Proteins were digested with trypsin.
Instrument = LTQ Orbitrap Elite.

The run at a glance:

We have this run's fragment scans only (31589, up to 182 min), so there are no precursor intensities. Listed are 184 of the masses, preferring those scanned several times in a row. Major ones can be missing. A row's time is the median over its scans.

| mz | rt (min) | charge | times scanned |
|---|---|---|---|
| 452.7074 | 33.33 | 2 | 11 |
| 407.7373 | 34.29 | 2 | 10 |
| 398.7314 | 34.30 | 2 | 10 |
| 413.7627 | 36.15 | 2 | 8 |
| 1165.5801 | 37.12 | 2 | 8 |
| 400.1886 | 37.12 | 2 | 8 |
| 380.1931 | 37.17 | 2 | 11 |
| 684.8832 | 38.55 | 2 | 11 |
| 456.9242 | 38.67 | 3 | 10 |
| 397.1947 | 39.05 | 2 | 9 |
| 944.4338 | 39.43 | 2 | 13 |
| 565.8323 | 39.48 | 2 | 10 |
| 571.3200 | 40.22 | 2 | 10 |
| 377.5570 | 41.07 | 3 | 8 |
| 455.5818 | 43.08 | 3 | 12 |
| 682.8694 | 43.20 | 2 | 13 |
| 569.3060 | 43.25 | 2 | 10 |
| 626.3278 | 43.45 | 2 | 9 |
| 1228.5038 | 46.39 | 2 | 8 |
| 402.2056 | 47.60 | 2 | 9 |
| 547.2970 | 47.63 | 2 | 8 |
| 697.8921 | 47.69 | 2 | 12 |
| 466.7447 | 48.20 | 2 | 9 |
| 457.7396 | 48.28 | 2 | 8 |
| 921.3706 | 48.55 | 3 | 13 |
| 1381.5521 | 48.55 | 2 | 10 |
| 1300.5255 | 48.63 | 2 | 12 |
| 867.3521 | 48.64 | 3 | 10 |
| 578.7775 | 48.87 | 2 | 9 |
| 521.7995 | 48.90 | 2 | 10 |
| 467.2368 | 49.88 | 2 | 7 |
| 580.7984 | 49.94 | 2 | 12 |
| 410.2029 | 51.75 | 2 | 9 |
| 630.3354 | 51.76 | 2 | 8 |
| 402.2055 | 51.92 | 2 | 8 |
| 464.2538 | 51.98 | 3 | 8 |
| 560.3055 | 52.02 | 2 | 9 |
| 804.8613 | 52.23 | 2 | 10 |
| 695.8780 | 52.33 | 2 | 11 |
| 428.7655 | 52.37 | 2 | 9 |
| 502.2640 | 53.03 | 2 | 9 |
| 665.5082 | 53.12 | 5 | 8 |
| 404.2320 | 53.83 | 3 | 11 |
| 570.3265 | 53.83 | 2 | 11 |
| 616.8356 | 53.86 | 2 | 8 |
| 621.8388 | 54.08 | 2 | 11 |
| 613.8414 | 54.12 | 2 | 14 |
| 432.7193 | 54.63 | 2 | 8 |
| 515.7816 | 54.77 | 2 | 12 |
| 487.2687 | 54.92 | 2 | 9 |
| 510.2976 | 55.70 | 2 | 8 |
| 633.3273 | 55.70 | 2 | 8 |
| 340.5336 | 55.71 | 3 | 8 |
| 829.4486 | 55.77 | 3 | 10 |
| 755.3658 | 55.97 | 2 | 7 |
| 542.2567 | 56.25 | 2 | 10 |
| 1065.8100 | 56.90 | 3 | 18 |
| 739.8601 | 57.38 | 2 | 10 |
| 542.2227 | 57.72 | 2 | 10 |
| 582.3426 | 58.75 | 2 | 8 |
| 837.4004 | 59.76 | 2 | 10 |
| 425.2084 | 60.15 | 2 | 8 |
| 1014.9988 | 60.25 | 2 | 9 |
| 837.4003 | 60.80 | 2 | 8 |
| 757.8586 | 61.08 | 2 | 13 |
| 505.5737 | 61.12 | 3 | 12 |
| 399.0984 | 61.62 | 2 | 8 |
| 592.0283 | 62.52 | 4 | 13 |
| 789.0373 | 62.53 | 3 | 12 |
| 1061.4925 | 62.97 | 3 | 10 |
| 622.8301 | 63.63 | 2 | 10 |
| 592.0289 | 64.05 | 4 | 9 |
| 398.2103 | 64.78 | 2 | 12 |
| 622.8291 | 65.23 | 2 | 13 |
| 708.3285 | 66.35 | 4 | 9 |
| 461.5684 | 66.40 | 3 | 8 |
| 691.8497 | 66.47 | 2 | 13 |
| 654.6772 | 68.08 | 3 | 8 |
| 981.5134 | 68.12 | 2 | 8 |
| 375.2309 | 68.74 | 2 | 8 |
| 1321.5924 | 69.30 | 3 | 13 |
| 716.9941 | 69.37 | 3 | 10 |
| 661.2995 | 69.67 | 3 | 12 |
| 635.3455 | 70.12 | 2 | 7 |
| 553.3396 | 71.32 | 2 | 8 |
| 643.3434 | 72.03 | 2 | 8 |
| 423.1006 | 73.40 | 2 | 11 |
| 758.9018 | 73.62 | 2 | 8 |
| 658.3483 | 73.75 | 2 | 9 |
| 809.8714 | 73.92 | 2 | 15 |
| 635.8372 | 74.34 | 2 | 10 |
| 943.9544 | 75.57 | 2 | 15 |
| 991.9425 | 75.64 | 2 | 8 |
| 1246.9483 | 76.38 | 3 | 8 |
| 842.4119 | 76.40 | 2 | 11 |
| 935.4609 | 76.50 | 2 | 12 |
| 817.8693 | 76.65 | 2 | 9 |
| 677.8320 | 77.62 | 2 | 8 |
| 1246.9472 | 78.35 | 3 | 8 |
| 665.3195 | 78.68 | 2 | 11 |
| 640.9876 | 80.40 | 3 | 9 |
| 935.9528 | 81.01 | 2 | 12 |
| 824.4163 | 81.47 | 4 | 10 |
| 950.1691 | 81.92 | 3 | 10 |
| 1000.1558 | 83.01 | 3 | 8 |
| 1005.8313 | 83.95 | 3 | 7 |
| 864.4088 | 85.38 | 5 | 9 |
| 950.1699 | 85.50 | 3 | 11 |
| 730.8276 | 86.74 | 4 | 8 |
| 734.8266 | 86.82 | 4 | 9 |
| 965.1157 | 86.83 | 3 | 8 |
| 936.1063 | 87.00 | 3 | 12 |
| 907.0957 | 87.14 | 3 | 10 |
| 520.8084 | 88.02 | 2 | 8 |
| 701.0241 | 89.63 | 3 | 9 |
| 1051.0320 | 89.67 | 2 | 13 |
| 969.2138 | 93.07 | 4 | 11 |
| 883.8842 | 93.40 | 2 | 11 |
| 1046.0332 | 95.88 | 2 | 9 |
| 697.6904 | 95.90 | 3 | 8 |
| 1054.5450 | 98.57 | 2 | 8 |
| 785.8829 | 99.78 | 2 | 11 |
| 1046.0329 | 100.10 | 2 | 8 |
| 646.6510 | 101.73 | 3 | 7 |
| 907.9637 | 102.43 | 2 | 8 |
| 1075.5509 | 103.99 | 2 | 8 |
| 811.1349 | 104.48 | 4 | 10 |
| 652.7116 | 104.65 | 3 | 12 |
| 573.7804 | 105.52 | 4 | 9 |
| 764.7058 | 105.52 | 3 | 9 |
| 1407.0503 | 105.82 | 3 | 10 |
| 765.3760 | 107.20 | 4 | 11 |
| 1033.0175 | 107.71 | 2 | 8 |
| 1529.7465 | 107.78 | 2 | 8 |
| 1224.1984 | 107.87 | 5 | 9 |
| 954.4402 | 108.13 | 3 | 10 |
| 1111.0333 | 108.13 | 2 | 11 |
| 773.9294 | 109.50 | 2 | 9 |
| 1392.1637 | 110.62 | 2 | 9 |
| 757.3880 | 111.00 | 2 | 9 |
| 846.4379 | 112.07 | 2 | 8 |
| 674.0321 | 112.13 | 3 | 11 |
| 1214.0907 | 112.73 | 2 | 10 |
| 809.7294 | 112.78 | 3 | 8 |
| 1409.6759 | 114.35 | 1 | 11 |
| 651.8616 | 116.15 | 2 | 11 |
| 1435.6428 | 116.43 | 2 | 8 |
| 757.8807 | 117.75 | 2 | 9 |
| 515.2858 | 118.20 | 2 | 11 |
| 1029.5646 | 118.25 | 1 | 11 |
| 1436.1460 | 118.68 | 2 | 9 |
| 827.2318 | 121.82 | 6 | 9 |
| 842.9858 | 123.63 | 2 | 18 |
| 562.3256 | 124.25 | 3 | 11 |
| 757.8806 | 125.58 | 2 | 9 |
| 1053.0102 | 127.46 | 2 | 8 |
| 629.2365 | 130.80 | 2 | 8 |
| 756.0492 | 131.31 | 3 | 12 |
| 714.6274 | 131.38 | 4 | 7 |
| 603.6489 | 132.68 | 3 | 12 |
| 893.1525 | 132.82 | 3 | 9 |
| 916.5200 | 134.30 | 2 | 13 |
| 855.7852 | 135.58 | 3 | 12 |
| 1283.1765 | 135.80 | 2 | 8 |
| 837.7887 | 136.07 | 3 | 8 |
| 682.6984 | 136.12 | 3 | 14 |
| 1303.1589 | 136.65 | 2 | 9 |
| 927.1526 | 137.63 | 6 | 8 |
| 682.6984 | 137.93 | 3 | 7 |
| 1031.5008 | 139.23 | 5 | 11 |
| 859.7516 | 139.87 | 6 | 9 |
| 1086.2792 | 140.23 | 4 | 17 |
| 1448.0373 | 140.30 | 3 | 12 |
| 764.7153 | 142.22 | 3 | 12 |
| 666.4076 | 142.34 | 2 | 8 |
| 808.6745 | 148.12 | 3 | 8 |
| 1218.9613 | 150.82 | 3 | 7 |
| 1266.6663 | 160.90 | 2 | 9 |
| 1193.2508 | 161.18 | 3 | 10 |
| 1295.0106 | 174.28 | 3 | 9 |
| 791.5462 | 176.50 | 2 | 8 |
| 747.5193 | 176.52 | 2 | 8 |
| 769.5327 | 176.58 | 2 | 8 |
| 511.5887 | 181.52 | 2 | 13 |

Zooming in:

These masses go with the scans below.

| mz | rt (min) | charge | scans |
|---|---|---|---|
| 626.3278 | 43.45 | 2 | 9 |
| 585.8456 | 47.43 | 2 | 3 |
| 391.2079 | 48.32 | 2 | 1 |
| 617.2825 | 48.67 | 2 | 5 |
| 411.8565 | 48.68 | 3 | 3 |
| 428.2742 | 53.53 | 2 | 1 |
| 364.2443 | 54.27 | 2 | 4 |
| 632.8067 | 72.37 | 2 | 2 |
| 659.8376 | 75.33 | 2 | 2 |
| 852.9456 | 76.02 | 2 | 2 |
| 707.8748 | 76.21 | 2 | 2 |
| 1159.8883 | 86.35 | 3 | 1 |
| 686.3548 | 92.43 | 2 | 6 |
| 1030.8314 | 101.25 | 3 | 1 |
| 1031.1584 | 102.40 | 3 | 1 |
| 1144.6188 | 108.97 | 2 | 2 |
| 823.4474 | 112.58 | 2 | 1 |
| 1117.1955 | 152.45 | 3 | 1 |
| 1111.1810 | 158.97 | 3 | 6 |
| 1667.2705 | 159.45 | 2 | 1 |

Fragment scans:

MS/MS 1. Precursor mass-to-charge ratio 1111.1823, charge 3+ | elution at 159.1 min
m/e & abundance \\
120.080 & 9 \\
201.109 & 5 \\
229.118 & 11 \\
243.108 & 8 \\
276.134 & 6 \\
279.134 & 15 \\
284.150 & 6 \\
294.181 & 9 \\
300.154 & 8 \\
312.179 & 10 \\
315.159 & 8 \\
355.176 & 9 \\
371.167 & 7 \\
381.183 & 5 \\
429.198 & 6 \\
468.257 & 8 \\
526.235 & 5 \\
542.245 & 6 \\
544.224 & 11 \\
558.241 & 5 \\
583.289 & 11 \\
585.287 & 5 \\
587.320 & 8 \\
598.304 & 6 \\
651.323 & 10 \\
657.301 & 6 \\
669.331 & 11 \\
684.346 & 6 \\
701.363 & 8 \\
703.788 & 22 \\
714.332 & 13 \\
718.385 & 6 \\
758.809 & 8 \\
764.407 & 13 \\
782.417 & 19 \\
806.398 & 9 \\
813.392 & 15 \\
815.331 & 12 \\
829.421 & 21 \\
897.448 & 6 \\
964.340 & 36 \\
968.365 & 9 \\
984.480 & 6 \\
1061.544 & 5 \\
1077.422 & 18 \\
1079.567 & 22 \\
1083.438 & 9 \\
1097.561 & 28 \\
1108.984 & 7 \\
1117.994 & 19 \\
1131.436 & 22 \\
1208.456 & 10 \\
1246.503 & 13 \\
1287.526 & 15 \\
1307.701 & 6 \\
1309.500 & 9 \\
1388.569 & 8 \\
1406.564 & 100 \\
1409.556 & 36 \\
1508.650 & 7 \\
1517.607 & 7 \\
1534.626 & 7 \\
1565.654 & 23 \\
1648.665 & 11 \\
Candidate sequences:
- VGGTPWAIDSLPLTFQNQPTMIC[Methylthio]GTDC[Methylthio]FVK	99%
Fragment matches: y4 542.25, y7 815.33, y8 964.34, y9 1077.42, y10 1208.46, y11 1309.50, y12 1406.56, y12++ 703.79, y13 1534.63, y14 1648.67, y19++ 1117.99, b6 598.30, b7 669.33, b8 782.42, b9 897.45, b10 984.48, b11 1097.56, b13 1307.70, y12-H2O 1388.57, y13-NH3 1517.61, y13-H2O++ 758.81, y19-H2O++ 1108.98, b7-H2O 651.32, b8-H2O 764.41, b11-H2O 1079.57, internal ID 229.12, internal QN 243.11, internal FQ 276.13, internal AID 300.15, internal PWA 355.18, internal QNQ 371.17, internal PWAI 468.26, internal PWAID 583.29, internal PLTFQ 587.32, internal PLTFQN 701.36, immonium F 120.08

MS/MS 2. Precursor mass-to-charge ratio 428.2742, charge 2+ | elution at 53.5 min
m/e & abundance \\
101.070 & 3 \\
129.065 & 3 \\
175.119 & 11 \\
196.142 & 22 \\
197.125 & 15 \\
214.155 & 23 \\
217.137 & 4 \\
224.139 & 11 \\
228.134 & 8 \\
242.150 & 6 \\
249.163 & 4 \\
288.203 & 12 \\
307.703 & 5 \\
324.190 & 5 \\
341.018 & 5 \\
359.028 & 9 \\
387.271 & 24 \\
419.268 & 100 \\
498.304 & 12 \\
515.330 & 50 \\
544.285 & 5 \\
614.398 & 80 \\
Candidate sequences:
- QIVQVLR	85%
- something else	15%
Fragment matches: y1 175.12, y2 288.20, y3 387.27, y4 515.33, y5 614.40, y5++ 307.70, b2 242.15, y4-NH3 498.30, b2-H2O 224.14, b3-NH3 324.19, a1 101.07, a2 214.16, parent-H2O++ 419.27, internal VQ 228.13

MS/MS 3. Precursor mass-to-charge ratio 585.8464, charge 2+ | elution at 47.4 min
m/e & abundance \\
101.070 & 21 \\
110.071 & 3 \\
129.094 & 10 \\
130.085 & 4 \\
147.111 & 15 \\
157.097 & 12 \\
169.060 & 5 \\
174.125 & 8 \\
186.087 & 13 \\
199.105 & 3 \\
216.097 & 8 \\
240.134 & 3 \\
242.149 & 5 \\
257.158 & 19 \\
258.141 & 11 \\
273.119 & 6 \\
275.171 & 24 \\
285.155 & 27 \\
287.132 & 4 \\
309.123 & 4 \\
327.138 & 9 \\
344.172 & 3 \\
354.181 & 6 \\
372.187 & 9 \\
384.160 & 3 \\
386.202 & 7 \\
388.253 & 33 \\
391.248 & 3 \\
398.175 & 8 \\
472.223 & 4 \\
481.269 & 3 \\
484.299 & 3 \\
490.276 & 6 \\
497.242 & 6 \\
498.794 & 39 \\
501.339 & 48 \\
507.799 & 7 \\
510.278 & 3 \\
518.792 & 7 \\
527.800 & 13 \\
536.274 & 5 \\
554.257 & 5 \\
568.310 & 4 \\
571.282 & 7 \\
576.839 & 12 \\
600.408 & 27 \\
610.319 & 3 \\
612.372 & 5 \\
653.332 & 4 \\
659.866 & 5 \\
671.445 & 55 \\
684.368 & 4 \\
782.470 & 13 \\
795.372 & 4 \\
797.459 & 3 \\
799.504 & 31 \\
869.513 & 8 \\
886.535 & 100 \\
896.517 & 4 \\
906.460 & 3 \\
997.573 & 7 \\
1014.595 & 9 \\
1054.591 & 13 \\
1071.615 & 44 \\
Candidate sequences:
- VGQSQAVLLQK	99%
Fragment matches: y1 147.11, y2 275.17, y3 388.25, y4 501.34, y5 600.41, y6 671.45, y7 799.50, y8 886.54, y9 1014.60, y9++ 507.80, y10 1071.62, b2 157.10, b3 285.16, b4 372.19, b6 571.28, b9 896.52, y1-NH3 130.09, y2-NH3 258.14, y7-NH3 782.47, y8-NH3 869.51, y9-NH3 997.57, y9-H2O++ 498.79, y10-NH3 1054.59, y10-NH3++ 527.80, b4-H2O 354.18, b6-NH3 554.26, a3 257.16, parent-H2O++ 576.84, internal GQ 186.09, internal QS 216.10, internal LQ 242.15, internal GQS 273.12, internal SQA 287.13, internal SQAV 386.20, immonium Q 101.07

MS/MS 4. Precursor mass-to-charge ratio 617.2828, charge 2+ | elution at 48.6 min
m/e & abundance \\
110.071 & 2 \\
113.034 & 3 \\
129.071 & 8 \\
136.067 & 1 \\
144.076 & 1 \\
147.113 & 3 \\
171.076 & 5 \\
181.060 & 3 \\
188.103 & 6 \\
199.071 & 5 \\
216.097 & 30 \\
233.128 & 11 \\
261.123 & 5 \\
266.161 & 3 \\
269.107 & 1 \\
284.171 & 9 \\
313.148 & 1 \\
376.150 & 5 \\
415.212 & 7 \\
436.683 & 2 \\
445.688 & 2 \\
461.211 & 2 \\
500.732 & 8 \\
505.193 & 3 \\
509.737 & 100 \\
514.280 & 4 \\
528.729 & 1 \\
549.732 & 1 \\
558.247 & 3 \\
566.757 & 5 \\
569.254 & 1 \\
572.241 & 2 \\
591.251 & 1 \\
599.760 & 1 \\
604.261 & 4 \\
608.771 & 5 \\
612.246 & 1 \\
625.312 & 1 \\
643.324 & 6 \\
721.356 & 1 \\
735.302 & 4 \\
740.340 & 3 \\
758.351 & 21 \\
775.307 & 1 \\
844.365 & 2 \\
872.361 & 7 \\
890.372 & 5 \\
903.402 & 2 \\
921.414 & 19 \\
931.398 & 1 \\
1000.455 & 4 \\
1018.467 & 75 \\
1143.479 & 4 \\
Candidate sequences:
- TNPYDEVMHK	99%
Fragment matches: y1 147.11, y2 284.17, y3 415.21, y4 514.28, y5 643.32, y6 758.35, y7 921.41, y7++ 461.21, y8 1018.47, y8++ 509.74, y9++ 566.76, b2 216.10, b3 313.15, y2-H2O 266.16, y5-H2O 625.31, y6-H2O 740.34, y7-H2O 903.40, y8-H2O 1000.46, y8-H2O++ 500.73, y9-NH3++ 558.25, b2-NH3 199.07, a2 188.10, parent-NH3++ 608.77, internal PY-CO 233.13, internal PY 261.12, internal MH 269.11, internal PYD 376.15, internal PYDE 505.19, internal PYDEV 604.26, internal PYDEVM 735.30, immonium H 110.07

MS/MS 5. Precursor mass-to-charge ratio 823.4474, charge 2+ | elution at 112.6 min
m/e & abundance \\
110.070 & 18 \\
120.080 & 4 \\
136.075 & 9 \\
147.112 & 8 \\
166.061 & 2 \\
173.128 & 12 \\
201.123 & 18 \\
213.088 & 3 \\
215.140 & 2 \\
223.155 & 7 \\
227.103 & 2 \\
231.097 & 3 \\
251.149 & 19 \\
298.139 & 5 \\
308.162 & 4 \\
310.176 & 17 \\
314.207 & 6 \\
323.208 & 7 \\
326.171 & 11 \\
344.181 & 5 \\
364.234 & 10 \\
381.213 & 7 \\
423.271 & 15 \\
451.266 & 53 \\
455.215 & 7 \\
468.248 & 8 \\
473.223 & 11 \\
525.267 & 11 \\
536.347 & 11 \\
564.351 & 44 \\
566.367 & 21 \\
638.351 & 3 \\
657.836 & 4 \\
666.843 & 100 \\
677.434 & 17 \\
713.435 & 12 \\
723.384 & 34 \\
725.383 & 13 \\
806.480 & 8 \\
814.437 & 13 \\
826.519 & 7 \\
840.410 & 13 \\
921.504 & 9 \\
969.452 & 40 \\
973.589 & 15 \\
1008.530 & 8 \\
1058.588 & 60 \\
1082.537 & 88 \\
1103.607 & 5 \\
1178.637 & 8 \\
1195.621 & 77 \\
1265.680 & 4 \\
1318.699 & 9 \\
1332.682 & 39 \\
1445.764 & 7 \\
Candidate sequences:
- SIIHLIEDSLGSAYK	99%
Fragment matches: y1 147.11, y2 310.18, y3 381.21, y4 468.25, y5 525.27, y6 638.35, y7 725.38, y8 840.41, y9 969.45, y10 1082.54, y11 1195.62, y12 1332.68, y12++ 666.84, y13 1445.76, y13++ 723.38, b2 201.12, b3 314.21, b4 451.27, b5 564.35, b6 677.43, b7 806.48, b8 921.50, b9 1008.53, b11 1178.64, b12 1265.68, y12-H2O++ 657.84, b10-H2O 1103.61, b13-H2O 1318.70, a2 173.13, a4 423.27, parent-H2O++ 814.44, internal IH-CO 223.16, internal IH 251.15, internal IIH 364.23, immonium H 110.07, immonium Y 136.08

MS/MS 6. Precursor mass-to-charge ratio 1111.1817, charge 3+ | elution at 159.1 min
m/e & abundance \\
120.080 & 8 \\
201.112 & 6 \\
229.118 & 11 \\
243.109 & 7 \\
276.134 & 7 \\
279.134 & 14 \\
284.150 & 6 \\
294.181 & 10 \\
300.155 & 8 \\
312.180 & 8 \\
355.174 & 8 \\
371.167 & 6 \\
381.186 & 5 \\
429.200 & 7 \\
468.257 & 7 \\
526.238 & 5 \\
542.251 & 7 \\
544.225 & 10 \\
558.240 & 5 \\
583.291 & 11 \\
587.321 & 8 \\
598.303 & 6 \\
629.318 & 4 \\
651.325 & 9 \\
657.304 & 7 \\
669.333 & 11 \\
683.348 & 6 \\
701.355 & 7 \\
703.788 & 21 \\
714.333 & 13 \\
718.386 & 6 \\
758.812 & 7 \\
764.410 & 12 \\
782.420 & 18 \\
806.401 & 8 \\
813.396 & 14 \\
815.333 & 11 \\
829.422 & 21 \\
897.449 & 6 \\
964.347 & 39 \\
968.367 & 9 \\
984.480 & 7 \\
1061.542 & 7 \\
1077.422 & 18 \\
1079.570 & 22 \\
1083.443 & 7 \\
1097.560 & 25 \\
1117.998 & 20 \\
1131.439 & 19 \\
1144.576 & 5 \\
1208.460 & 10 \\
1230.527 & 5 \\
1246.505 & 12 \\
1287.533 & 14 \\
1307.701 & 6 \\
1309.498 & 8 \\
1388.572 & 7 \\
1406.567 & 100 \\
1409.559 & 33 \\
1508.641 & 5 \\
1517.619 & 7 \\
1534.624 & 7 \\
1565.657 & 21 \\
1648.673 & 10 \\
Same precursor as scan 1 and at about the same time. Recurring here: scan 1's y9, y10, y11, y12, y12++, y13, y14 and y19++.
Candidate sequences:
- VGGTPWAIDSLPLTFQNQPTMIC[Methylthio]GTDC[Methylthio]FVK	98%
Fragment matches: y4 542.25, y7 815.33, y8 964.35, y9 1077.42, y10 1208.46, y11 1309.50, y12 1406.57, y12++ 703.79, y13 1534.62, y14 1648.67, y19++ 1118.00, b6 598.30, b7 669.33, b8 782.42, b9 897.45, b10 984.48, b11 1097.56, b13 1307.70, y12-H2O 1388.57, y13-NH3 1517.62, y13-H2O++ 758.81, b7-H2O 651.33, b8-H2O 764.41, b11-H2O 1079.57, internal ID 229.12, internal QN 243.11, internal FQ 276.13, internal AID 300.16, internal PWA 355.17, internal QNQ 371.17, internal PWAID 583.29, internal PLTFQ 587.32, immonium F 120.08

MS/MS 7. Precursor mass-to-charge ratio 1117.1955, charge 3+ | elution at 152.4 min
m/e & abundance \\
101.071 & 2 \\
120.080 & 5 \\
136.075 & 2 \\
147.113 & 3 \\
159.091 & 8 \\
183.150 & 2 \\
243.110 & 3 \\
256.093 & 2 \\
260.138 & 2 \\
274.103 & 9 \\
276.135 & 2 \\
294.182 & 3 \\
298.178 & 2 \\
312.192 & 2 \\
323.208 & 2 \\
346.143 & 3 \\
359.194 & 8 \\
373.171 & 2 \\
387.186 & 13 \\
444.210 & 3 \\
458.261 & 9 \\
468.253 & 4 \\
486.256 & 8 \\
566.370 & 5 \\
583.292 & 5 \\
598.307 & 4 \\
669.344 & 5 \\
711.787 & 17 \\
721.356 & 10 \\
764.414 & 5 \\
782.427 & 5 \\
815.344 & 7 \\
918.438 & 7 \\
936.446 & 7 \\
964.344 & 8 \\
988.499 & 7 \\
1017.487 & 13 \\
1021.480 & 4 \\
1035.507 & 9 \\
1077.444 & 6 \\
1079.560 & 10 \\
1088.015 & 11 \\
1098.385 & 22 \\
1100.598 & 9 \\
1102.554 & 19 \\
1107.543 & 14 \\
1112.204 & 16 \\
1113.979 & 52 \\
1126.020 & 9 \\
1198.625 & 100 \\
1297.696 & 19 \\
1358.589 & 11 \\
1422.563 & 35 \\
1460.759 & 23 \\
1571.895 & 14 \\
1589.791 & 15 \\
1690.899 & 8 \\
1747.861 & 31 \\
Candidate sequences:
- VGGTPWAIDSLPLTFQNQPTM[Oxidation]IC[Methylthio]GTDC[Methylthio]FVK with an M+2 precursor	75%
- VGGTPWAIDSLPLTFQN[Deamidated]QPTM[Oxidation]IC[Methylthio]GTDC[Methylthio]FVK with an M+1 precursor	5%
- something else	20%
A deamidated peptide is hard to tell from a heavier isotope of the unmodified one.
Fragment matches for the leading candidate: y1 147.11, y7 815.34, y8 964.34, y9 1077.44, y12 1422.56, y12++ 711.79, b6 598.31, b7 669.34, b8 782.43, b8-H2O 764.41, b11-H2O 1079.56, immonium Q 101.07, immonium F 120.08, immonium W 159.09

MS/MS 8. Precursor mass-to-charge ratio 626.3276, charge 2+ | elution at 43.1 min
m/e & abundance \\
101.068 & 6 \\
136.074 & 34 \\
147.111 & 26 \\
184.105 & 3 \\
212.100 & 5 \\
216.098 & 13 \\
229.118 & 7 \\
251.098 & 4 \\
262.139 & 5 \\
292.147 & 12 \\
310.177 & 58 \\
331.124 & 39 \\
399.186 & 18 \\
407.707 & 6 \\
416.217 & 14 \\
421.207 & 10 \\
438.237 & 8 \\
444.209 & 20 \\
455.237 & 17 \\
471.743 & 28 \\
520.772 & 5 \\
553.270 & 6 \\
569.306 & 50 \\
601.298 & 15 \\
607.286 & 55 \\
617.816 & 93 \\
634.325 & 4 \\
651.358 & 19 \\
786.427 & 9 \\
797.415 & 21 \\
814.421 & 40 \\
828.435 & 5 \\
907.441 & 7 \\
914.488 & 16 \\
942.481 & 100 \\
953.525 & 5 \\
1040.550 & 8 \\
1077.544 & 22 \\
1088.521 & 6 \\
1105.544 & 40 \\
Candidate sequences:
- NPSRPVYQYK	99%
Fragment matches: y1 147.11, y2 310.18, y3 438.24, y4 601.30, y6 797.42, y7 953.53, y8 1040.55, y8++ 520.77, y9++ 569.31, b2 212.10, b4 455.24, b6 651.36, b7 814.42, b7++ 407.71, b8 942.48, b8++ 471.74, b9 1105.54, b9++ 553.27, y3-NH3 421.21, b6-NH3 634.33, b9-NH3 1088.52, a2 184.11, a7 786.43, a8 914.49, a9 1077.54, parent-NH3++ 617.82, immonium Y 136.07

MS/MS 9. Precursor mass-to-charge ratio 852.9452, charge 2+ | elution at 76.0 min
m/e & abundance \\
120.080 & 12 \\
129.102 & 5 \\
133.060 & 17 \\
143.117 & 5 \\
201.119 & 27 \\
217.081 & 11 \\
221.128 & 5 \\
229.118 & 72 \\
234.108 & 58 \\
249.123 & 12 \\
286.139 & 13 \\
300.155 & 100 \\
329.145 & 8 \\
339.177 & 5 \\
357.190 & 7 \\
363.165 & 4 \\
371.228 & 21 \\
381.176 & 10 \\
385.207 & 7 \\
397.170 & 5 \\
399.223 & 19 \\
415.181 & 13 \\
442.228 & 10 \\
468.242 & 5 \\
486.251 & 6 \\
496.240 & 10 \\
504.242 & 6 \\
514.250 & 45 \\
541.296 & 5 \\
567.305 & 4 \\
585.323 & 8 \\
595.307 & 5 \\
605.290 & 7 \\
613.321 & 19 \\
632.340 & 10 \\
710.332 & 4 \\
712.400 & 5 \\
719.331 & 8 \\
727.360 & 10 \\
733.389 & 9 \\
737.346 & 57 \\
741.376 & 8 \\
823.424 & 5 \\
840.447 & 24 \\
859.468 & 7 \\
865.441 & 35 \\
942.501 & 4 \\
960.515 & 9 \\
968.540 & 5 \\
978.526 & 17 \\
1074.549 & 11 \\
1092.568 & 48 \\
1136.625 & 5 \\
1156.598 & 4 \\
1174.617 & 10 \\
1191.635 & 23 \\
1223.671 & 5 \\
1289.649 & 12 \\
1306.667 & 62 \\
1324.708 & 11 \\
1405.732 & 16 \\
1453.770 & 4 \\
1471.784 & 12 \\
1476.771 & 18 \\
Candidate sequences:
- VEAVDVNLKPASTFTN	99%
Fragment matches: y1 133.06, y2 234.11, y3 381.18, y7 737.35, y8 865.44, y9 978.53, y10 1092.57, y11 1191.64, y12 1306.67, y13 1405.73, y14 1476.77, b2 229.12, b3 300.16, b4 399.22, b5 514.25, b6 613.32, b7 727.36, b8 840.45, b9 968.54, b11 1136.63, b12 1223.67, b13 1324.71, b14 1471.78, y2-NH3 217.08, y3-H2O 363.17, y7-H2O 719.33, y9-H2O 960.52, y10-H2O 1074.55, y11-NH3 1174.62, y12-NH3 1289.65, b5-H2O 496.24, b6-H2O 595.31, b7-NH3 710.33, b8-NH3 823.42, b14-H2O 1453.77, a4 371.23, a6 585.32, internal TF-CO 221.13, internal TF 249.12, internal AVD 286.14, internal DVN 329.15, internal AVDV 385.21, internal EAVD 415.18, internal DVNL 442.23, internal PASTF 504.24, internal PASTFT 605.29, immonium F 120.08

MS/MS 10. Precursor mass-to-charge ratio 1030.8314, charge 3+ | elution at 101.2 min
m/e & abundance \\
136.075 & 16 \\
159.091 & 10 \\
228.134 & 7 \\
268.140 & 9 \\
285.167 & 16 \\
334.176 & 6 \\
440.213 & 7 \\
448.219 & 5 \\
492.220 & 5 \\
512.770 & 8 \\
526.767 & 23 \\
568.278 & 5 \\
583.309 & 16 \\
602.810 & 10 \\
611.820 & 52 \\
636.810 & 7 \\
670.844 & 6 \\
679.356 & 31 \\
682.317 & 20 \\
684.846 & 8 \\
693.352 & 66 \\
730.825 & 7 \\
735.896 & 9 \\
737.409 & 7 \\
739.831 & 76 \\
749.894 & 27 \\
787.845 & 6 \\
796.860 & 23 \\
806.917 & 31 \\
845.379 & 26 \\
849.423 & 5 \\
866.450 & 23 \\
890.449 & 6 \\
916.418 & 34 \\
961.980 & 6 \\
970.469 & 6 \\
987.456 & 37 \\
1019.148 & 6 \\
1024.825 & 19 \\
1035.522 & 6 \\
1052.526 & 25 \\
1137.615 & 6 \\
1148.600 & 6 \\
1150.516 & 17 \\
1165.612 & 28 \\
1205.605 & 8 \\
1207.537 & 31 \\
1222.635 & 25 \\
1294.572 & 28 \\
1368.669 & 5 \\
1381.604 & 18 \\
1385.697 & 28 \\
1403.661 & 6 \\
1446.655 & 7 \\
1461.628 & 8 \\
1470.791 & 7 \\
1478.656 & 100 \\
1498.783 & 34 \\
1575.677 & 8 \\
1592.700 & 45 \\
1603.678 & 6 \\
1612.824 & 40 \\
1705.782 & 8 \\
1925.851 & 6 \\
Candidate sequences:
- QRPGQGLEWIGM[Oxidation]IHPNSGSSNYNEKFK	25%
- QRPGQGLEWIGMIH[Oxidation]PNSGSSNYNEKFK	10%
- QRPGQGLEWIGMIHP[Oxidation]NSGSSNYNEKFK	5%
- something else	60%
The doubt is over which residue is modified.
Fragment matches for the leading candidate: y25++ 1403.66, b2 285.17, b7 737.41, b8 866.45, b9 1052.53, b9++ 526.77, b10 1165.61, b10++ 583.31, b11 1222.64, b11++ 611.82, b2-NH3 268.14, b8-NH3 849.42, b11-NH3 1205.61, b11-H2O++ 602.81, a10 1137.62, parent-H2O+++ 1024.83, immonium Y 136.08, immonium W 159.09

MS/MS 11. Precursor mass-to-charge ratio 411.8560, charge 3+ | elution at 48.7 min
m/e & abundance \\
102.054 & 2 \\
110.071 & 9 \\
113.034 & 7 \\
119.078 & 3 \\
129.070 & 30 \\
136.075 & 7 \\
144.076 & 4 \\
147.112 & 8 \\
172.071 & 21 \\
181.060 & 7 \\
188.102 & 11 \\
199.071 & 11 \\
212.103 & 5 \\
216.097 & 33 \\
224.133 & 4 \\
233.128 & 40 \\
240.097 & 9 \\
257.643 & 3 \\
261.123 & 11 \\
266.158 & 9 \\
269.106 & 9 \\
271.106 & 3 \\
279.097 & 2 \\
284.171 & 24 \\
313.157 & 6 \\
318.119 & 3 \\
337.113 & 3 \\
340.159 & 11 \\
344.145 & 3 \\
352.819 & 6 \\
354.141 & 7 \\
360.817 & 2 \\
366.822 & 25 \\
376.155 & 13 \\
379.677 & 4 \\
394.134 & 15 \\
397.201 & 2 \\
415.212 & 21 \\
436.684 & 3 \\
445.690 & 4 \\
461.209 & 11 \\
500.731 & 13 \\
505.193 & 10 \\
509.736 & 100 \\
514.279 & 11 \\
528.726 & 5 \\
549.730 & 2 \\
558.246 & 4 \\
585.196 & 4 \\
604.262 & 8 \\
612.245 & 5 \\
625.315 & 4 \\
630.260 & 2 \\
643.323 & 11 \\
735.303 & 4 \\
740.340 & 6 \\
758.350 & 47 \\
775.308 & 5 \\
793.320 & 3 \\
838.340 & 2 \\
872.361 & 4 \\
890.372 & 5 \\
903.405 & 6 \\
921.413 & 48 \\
Same neutral mass as scan 4, at another charge and at about the same time. Shared peaks include that scan's y2, y3, y4, y5, y6, y7, y7++ and y8++.
Candidate sequences:
- TNPYDEVMHK	99%
Fragment matches: y1 147.11, y2 284.17, y3 415.21, y4 514.28, y4++ 257.64, y5 643.32, y6 758.35, y6++ 379.68, y7 921.41, y7++ 461.21, y8++ 509.74, y8+++ 340.16, b2 216.10, y3-H2O 397.20, y5-H2O 625.32, y6-H2O 740.34, y7-H2O 903.41, y8-H2O++ 500.73, y9-NH3++ 558.25, b2-NH3 199.07, a2 188.10, internal NP 212.10, internal PY-CO 233.13, internal PY 261.12, internal MH 269.11, internal YD 279.10, internal DEV 344.15, internal PYDE 505.19, internal PYDEV 604.26, internal PYDEVM 735.30, immonium E 102.05, immonium H 110.07, immonium Y 136.08

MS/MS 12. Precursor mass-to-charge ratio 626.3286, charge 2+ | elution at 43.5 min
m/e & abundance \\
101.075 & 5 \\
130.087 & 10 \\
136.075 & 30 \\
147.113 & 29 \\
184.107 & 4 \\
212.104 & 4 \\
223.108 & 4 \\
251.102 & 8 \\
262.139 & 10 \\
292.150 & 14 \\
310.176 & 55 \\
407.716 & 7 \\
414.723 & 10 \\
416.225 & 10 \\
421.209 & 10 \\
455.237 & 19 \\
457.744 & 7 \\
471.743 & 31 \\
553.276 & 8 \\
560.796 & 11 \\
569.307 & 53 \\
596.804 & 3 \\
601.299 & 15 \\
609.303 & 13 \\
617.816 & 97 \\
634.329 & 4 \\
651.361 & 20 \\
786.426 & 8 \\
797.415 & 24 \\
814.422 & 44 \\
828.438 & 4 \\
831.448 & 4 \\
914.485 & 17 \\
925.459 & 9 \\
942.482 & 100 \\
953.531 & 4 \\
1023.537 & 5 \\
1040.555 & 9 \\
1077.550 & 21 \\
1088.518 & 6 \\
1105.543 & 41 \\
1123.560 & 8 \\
Same precursor as scan 8 and at about the same time. Shared peaks include scan 8's b9++, y1, y2, y4, y6, y7, y8 and y9++.
Candidate sequences:
- NPSRPVYQYK	99%
Fragment matches: y1 147.11, y2 310.18, y4 601.30, y6 797.42, y7 953.53, y8 1040.56, y9++ 569.31, b2 212.10, b4 455.24, b6 651.36, b7 814.42, b7++ 407.72, b8 942.48, b8++ 471.74, b9 1105.54, b9++ 553.28, y1-NH3 130.09, y3-NH3 421.21, y8-NH3 1023.54, y9-NH3++ 560.80, b6-NH3 634.33, b8-NH3 925.46, b9-NH3 1088.52, a2 184.11, a7 786.43, a8 914.49, a9 1077.55, parent-NH3++ 617.82, immonium Y 136.08

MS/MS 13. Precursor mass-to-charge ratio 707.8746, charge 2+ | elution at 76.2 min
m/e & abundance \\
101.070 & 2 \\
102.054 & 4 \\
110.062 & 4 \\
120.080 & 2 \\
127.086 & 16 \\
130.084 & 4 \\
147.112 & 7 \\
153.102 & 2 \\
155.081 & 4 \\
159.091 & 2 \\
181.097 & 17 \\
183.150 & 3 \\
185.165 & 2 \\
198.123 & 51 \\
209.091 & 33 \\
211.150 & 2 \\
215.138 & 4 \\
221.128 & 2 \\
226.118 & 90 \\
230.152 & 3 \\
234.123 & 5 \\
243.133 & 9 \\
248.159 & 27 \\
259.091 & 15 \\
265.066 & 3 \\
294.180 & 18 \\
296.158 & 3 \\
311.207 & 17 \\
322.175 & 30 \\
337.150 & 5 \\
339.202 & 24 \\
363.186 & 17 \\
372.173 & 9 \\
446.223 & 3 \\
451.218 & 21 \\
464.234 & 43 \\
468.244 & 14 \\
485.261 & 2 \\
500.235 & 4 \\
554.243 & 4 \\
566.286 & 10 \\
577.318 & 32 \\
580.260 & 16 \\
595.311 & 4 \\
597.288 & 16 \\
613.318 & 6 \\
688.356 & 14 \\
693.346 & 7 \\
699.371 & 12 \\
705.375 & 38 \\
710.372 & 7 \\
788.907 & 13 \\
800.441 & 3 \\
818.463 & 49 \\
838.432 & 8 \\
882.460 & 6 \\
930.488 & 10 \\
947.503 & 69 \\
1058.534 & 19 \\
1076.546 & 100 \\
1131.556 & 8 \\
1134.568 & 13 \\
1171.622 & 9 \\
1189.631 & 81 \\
Candidate sequences:
- [Delta:H(2)C(2)]-QALEELQITDTK	85%
- something else	15%
Fragment matches: y1 147.11, y2 248.16, y3 363.19, y4 464.23, y5 577.32, y6 705.38, y7 818.46, y8 947.50, y9 1076.55, y10 1189.63, b1 155.08, b2 226.12, b3 339.20, b4 468.24, b5 597.29, b6 710.37, b7 838.43, y2-H2O 230.15, y4-H2O 446.22, y6-NH3 688.36, y7-H2O 800.44, y9-H2O 1058.53, y10-H2O 1171.62, b2-NH3 209.09, b3-NH3 322.18, b4-NH3 451.22, b5-NH3 580.26, b6-NH3 693.35, a1 127.09, a2 198.12, a3 311.21, internal IT 215.14, internal LE 243.13, internal EE 259.09, internal LEE 372.17, internal LEEL 485.26, internal EELQ 500.24, immonium Q 101.07, immonium E 102.05

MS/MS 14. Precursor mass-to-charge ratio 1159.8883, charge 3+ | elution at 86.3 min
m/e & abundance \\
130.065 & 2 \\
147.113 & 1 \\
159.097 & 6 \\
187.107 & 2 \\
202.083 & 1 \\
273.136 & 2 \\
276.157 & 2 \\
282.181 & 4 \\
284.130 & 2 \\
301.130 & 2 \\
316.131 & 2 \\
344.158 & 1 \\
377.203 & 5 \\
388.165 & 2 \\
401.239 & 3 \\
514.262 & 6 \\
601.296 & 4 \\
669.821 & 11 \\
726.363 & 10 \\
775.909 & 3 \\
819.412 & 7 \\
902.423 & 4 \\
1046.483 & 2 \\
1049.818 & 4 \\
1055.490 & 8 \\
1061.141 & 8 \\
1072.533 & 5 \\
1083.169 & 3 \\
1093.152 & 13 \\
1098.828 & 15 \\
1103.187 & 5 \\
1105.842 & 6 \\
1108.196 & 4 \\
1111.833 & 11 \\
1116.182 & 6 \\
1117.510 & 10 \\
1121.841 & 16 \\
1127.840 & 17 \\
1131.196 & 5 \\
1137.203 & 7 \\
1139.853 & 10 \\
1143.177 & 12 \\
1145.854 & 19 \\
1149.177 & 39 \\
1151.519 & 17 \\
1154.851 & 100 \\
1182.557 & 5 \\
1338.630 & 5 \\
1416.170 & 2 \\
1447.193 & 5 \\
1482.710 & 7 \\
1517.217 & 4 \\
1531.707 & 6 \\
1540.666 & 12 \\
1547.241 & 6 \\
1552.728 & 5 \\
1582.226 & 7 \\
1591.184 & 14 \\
Candidate sequences:
- LNVQKSNWEAGNTFTC[Methylthio]SVLHEGLHNHHTEK with an M+1 precursor	75%
- LN[Deamidated]VQKSNWEAGNTFTC[Methylthio]SVLHEGLHNHHTEK	5%
- something else	20%
A deamidated peptide is hard to tell from a heavier isotope of the unmodified one.
Fragment matches for the leading candidate: y1 147.11, y2 276.16, y3 377.20, y4 514.26, y7 902.42, y9 1072.53, y10++ 601.30, y11 1338.63, y11++ 669.82, y12++ 726.36, y14++ 819.41, y9-NH3 1055.49

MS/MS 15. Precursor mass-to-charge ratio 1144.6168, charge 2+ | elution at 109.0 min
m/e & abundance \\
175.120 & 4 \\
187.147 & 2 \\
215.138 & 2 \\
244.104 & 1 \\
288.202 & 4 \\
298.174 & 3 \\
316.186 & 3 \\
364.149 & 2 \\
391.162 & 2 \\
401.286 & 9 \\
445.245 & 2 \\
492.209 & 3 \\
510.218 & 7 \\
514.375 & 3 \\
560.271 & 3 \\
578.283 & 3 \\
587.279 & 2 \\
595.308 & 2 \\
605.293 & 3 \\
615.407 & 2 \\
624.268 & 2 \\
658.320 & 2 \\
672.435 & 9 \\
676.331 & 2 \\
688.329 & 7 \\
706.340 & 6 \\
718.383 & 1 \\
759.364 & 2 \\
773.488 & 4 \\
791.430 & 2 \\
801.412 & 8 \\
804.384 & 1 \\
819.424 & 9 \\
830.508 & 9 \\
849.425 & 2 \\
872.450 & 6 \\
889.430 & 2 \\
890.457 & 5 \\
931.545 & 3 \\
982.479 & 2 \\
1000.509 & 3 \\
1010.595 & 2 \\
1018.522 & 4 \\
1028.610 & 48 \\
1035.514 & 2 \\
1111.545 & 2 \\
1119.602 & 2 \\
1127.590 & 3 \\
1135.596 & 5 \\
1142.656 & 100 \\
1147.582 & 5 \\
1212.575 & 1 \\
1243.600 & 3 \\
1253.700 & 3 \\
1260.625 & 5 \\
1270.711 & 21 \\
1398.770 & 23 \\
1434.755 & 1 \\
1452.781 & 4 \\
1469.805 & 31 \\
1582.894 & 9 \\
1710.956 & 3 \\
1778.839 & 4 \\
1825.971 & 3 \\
Candidate sequences:
- TLTFDQLAQQNPTGTGTILLR	99%
Fragment matches: y1 175.12, y2 288.20, y3 401.29, y4 514.38, y5 615.41, y6 672.44, y7 773.49, y8 830.51, y9 931.55, y10 1028.61, y11 1142.66, y12 1270.71, y13 1398.77, y14 1469.81, y15 1582.89, y16 1710.96, y17 1825.97, b2 215.14, b3 316.19, b5 578.28, b6 706.34, b7 819.42, b8 890.46, b9 1018.52, b11 1260.63, y10-H2O 1010.60, y12-NH3 1253.70, y14-NH3 1452.78, b3-H2O 298.17, b4-H2O 445.25, b5-H2O 560.27, b6-H2O 688.33, b7-H2O 801.41, b8-H2O 872.45, b9-H2O 1000.51, b11-NH3 1243.60, a2 187.15, a7 791.43, parent-H2O++ 1135.60, internal TFD 364.15, internal FDQ 391.16, internal TFDQ 492.21

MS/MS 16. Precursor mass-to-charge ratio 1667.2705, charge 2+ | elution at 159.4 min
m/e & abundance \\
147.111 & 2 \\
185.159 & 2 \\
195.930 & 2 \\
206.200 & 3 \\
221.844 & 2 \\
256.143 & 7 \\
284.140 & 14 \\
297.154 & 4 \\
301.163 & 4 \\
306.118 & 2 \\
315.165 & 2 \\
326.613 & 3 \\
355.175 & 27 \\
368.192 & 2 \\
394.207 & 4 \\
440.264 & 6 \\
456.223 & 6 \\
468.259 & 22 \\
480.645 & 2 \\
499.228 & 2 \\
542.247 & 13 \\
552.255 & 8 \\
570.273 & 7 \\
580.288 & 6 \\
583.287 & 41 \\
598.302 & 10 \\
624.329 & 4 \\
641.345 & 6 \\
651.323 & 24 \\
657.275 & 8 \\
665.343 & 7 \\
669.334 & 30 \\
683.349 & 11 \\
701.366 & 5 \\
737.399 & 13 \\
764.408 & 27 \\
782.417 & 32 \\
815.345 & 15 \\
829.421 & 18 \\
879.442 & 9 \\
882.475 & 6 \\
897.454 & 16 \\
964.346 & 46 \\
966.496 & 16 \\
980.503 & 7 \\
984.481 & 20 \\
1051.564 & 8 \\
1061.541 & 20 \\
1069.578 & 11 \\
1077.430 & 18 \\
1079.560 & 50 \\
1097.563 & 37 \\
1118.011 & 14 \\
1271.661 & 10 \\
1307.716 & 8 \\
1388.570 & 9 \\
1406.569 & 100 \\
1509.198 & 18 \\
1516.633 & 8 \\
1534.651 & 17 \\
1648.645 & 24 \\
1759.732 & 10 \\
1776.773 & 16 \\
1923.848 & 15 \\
Candidate sequences:
- VGGTPWAIDSLPLTFQNQPTMIC[Methylthio]GTDC[Methylthio]FVK with an M+2 precursor	99%
Fragment matches: y1 147.11, y4 542.25, y5 657.28, y7 815.35, y8 964.35, y9 1077.43, y12 1406.57, y13 1534.65, y14 1648.65, y19++ 1118.01, y26++ 1509.20, b4 315.17, b6 598.30, b7 669.33, b8 782.42, b9 897.45, b10 984.48, b11 1097.56, b13 1307.72, y12-H2O 1388.57, y13-H2O 1516.63, y15-NH3 1759.73, b4-H2O 297.15, b5-H2O 394.21, b6-H2O 580.29, b7-H2O 651.32, b8-H2O 764.41, b9-H2O 879.44, b11-H2O 1079.56, a7 641.35, a11 1069.58, internal PW-CO 256.14, internal PW 284.14, internal PWA 355.18, internal TPWA 456.22, internal PWAI 468.26, internal PWAID 583.29, internal PLTFQN 701.37

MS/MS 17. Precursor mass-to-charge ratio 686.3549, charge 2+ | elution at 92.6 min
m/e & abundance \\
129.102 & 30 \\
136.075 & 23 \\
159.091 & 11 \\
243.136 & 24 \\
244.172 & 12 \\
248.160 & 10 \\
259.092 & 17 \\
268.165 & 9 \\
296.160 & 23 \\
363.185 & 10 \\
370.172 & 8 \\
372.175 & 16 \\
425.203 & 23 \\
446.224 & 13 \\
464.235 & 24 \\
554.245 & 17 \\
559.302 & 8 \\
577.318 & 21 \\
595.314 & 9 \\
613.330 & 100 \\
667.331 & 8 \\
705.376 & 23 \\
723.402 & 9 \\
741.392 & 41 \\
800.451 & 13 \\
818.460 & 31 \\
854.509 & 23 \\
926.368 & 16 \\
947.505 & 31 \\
Relative to scan 13, the neutral mass is about 43.04 Da lighter. Shared peaks include that scan's y2, y3, y4, y5, y6, y7 and y8. Moved by the same mass: that scan's b3 to 296.16, b4 to 425.20, b5 to 554.25, b6 to 667.33.
Candidate sequences:
- [Gln->pyro-Glu]-QALEELQITDTK	99%
Fragment matches: y2 248.16, y3 363.19, y4 464.24, y5 577.32, y6 705.38, y7 818.46, y8 947.51, y10++ 595.31, b3 296.16, b4 425.20, b5 554.25, b6 667.33, y1-H2O 129.10, y4-H2O 446.22, y5-H2O 559.30, y7-H2O 800.45, a3 268.17, internal EE 259.09, internal LEE 372.18

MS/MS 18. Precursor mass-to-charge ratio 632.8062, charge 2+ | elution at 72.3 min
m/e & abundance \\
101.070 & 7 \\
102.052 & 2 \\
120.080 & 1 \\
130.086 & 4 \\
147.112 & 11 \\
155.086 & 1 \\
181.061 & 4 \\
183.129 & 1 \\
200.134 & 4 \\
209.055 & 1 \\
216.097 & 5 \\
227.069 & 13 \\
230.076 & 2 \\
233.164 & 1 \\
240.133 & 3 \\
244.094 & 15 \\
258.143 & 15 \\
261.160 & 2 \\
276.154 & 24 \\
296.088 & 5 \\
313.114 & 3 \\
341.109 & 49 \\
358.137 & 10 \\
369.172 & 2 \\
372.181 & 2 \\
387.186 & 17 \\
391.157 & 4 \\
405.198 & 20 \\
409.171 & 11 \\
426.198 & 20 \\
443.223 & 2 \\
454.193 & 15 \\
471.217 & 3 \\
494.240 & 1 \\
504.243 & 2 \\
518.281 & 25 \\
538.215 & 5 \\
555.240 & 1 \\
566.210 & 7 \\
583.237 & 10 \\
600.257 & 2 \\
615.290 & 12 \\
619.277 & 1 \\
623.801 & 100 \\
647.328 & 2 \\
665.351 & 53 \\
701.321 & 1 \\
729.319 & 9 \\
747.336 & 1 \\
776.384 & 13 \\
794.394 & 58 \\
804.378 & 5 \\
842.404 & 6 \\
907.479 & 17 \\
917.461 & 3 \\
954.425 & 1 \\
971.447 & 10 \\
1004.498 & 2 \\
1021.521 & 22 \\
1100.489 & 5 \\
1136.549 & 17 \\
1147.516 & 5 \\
Candidate sequences:
- QDNLEFLEEK	99%
Fragment matches: y1 147.11, y2 276.15, y3 405.20, y4 518.28, y5 665.35, y6 794.39, y7 907.48, y8 1021.52, y9 1136.55, b2 244.09, b3 358.14, b4 471.22, b5 600.26, b6 747.34, y1-NH3 130.09, y2-H2O 258.14, y3-H2O 387.19, y5-H2O 647.33, y6-H2O 776.38, y8-NH3 1004.50, b2-NH3 227.07, b3-NH3 341.11, b4-NH3 454.19, b5-NH3 583.24, b6-H2O 729.32, b7-H2O 842.40, b8-H2O 971.45, b9-H2O 1100.49, a1 101.07, a2 216.10, a4 443.22, parent-H2O++ 623.80, internal DN 230.08, internal FL-CO 233.16, internal FL 261.16, internal NLEF 504.24, immonium F 120.08

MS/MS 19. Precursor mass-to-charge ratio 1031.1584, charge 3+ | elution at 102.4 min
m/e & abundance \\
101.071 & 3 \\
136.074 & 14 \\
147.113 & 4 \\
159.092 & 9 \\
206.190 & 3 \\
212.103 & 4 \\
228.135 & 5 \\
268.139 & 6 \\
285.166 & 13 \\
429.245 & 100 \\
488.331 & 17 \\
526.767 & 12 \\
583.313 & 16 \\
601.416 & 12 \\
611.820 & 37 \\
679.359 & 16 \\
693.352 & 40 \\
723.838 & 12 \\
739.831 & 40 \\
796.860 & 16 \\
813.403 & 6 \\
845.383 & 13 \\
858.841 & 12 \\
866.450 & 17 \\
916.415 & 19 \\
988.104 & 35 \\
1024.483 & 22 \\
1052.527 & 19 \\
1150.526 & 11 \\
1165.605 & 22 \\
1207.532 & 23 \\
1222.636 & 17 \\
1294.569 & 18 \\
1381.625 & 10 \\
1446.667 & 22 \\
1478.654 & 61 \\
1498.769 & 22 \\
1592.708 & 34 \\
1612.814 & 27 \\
Candidate sequences:
- QRPGQGLEWIGM[Oxidation]THPNSGSTNYNQKFK	25%
- QRPGQGLEWIGEINPSNDGTNYNEKFK	15%
- QRPGQGLEWIGM[Oxidation]IHPN[Deamidated]SGSSNYNEKFK	5%
- QRPGQGLEWIGM[Oxidation]IHPNSGSSNYN[Deamidated]EKFK	5%
- something else	50%
Fragment matches for the leading candidate: y1 147.11, b2 285.17, b8 866.45, b9 1052.53, b9++ 526.77, b10 1165.61, b10++ 583.31, b11 1222.64, b11++ 611.82, b2-NH3 268.14, a1 101.07, immonium Y 136.07, immonium W 159.09

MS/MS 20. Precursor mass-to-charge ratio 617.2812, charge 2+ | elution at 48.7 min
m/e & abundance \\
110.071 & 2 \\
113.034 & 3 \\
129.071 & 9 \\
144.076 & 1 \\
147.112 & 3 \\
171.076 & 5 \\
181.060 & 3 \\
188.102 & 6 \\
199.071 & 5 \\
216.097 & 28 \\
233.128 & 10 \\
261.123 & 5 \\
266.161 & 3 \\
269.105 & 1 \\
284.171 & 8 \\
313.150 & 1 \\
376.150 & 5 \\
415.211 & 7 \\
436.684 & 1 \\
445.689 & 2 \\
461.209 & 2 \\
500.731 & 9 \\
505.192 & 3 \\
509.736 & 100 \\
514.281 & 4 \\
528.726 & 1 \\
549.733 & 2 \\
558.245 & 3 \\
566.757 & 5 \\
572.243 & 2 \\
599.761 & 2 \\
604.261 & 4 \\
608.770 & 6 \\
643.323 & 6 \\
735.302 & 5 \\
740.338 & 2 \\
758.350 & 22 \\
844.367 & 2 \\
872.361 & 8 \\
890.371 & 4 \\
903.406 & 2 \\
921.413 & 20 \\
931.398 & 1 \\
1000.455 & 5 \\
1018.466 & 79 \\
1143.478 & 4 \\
Same neutral mass as scan 11, in a different charge state and at about the same time. The peaks in common include that scan's y2, y3, y4, y5, y6, y7, y7++ and y8++.
Candidate sequences:
- TNPYDEVMHK	99%
Fragment matches: y1 147.11, y2 284.17, y3 415.21, y4 514.28, y5 643.32, y6 758.35, y7 921.41, y7++ 461.21, y8 1018.47, y8++ 509.74, y9++ 566.76, b2 216.10, b3 313.15, y2-H2O 266.16, y6-H2O 740.34, y7-H2O 903.41, y8-H2O 1000.46, y8-H2O++ 500.73, y9-NH3++ 558.25, b2-NH3 199.07, a2 188.10, parent-NH3++ 608.77, internal PY-CO 233.13, internal PY 261.12, internal MH 269.11, internal PYD 376.15, internal PYDE 505.19, internal PYDEV 604.26, internal PYDEVM 735.30, immonium H 110.07

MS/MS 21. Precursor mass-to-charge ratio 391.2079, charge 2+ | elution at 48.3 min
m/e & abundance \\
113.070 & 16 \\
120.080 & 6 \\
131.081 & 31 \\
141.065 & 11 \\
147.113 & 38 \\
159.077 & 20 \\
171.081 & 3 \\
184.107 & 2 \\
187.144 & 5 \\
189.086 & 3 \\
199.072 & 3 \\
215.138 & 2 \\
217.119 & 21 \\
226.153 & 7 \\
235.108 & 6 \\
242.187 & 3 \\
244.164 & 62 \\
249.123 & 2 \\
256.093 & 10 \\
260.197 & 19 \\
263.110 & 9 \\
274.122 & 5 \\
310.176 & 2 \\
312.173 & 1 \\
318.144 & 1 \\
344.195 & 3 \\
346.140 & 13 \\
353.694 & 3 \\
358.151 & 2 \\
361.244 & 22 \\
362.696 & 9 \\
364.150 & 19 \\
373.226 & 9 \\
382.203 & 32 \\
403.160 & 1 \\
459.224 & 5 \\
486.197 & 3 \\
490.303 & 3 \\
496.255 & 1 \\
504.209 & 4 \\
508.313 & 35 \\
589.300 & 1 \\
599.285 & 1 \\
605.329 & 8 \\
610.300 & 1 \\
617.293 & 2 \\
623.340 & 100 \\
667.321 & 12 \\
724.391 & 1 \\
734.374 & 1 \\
Candidate sequences:
- GTDFTLK	99%
Fragment matches: y1 147.11, y2 260.20, y3 361.24, y4 508.31, y5 623.34, y5++ 312.17, y6 724.39, y6++ 362.70, b2 159.08, y2-H2O 242.19, y4-H2O 490.30, y5-H2O 605.33, y6-H2O++ 353.69, b2-H2O 141.07, b3-H2O 256.09, b4-H2O 403.16, b5-H2O 504.21, b6-H2O 617.29, a2 131.08, parent-H2O++ 382.20, internal TL-CO 187.14, internal TL 215.14, internal FT 249.12, internal TDF-H2O 346.14, internal TDF 364.15, immonium F 120.08

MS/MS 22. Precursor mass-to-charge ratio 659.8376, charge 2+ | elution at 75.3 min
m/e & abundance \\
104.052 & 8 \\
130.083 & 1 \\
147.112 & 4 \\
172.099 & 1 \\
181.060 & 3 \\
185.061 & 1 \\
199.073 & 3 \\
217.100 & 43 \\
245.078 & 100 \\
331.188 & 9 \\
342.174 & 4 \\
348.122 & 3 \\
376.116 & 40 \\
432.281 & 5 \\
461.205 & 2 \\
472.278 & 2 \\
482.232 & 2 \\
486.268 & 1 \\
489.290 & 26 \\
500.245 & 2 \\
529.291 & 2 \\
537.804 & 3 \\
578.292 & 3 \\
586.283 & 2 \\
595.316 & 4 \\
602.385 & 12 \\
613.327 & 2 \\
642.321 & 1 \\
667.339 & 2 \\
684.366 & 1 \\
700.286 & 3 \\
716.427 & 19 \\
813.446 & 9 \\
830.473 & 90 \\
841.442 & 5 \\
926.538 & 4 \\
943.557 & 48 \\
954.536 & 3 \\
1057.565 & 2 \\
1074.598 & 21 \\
Candidate sequences:
- DEMINNLGTIAK	99%
Fragment matches: y1 147.11, y4 432.28, y6 602.39, y7 716.43, y8 830.47, y9 943.56, y9++ 472.28, y10 1074.60, y10++ 537.80, b2 245.08, b3 376.12, y8-NH3 813.45, y9-NH3 926.54, y10-NH3 1057.57, y10-NH3++ 529.29, a3 348.12, internal INN 342.17, immonium M 104.05

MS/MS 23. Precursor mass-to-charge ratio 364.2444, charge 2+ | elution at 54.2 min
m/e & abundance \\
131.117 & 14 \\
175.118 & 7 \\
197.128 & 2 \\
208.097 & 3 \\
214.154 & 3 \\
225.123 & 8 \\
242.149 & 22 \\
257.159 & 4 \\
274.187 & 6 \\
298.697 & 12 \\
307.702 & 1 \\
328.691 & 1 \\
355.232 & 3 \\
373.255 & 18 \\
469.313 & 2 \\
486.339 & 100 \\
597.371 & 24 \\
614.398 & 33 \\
Candidate sequences:
- LVAAVVR	98%
Fragment matches: y1 175.12, y2 274.19, y3 373.26, y6 614.40, y6++ 307.70, b4 355.23, y2-NH3 257.16, y6-NH3 597.37, internal VAA 242.15

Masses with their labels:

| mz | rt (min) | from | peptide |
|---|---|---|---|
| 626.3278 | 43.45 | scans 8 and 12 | NPSRPVYQYK |
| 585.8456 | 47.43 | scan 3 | VGQSQAVLLQK |
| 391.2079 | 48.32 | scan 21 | GTDFTLK |
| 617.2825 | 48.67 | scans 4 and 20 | TNPYDEVMHK |
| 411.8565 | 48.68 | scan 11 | TNPYDEVMHK |
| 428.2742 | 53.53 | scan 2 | QIVQVLR |
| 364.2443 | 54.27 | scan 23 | LVAAVVR |
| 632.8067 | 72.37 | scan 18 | QDNLEFLEEK |
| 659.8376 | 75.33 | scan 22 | DEMINNLGTIAK |
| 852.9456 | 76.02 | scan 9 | VEAVDVNLKPASTFTN |
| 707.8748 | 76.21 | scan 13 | [Delta:H(2)C(2)]-QALEELQITDTK |
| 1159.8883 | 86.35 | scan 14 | LNVQKSNWEAGNTFTC[Methylthio]SVLHEGLHNHHTEK with an M+1 precursor (uncertain) |
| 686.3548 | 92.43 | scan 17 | [Gln->pyro-Glu]-QALEELQITDTK |
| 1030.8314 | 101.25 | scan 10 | QRPGQGLEWIGM[Oxidation]IHPNSGSSNYNEKFK (only a guess) |
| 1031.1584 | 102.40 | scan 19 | QRPGQGLEWIGM[Oxidation]THPNSGSTNYNQKFK (only a guess) |
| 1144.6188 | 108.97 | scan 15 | TLTFDQLAQQNPTGTGTILLR |
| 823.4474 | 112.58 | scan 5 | SIIHLIEDSLGSAYK |
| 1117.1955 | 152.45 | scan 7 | VGGTPWAIDSLPLTFQNQPTM[Oxidation]IC[Methylthio]GTDC[Methylthio]FVK with an M+2 precursor (uncertain) |
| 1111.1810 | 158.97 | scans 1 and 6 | VGGTPWAIDSLPLTFQNQPTMIC[Methylthio]GTDC[Methylthio]FVK |
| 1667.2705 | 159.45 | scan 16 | VGGTPWAIDSLPLTFQNQPTMIC[Methylthio]GTDC[Methylthio]FVK with an M+2 precursor |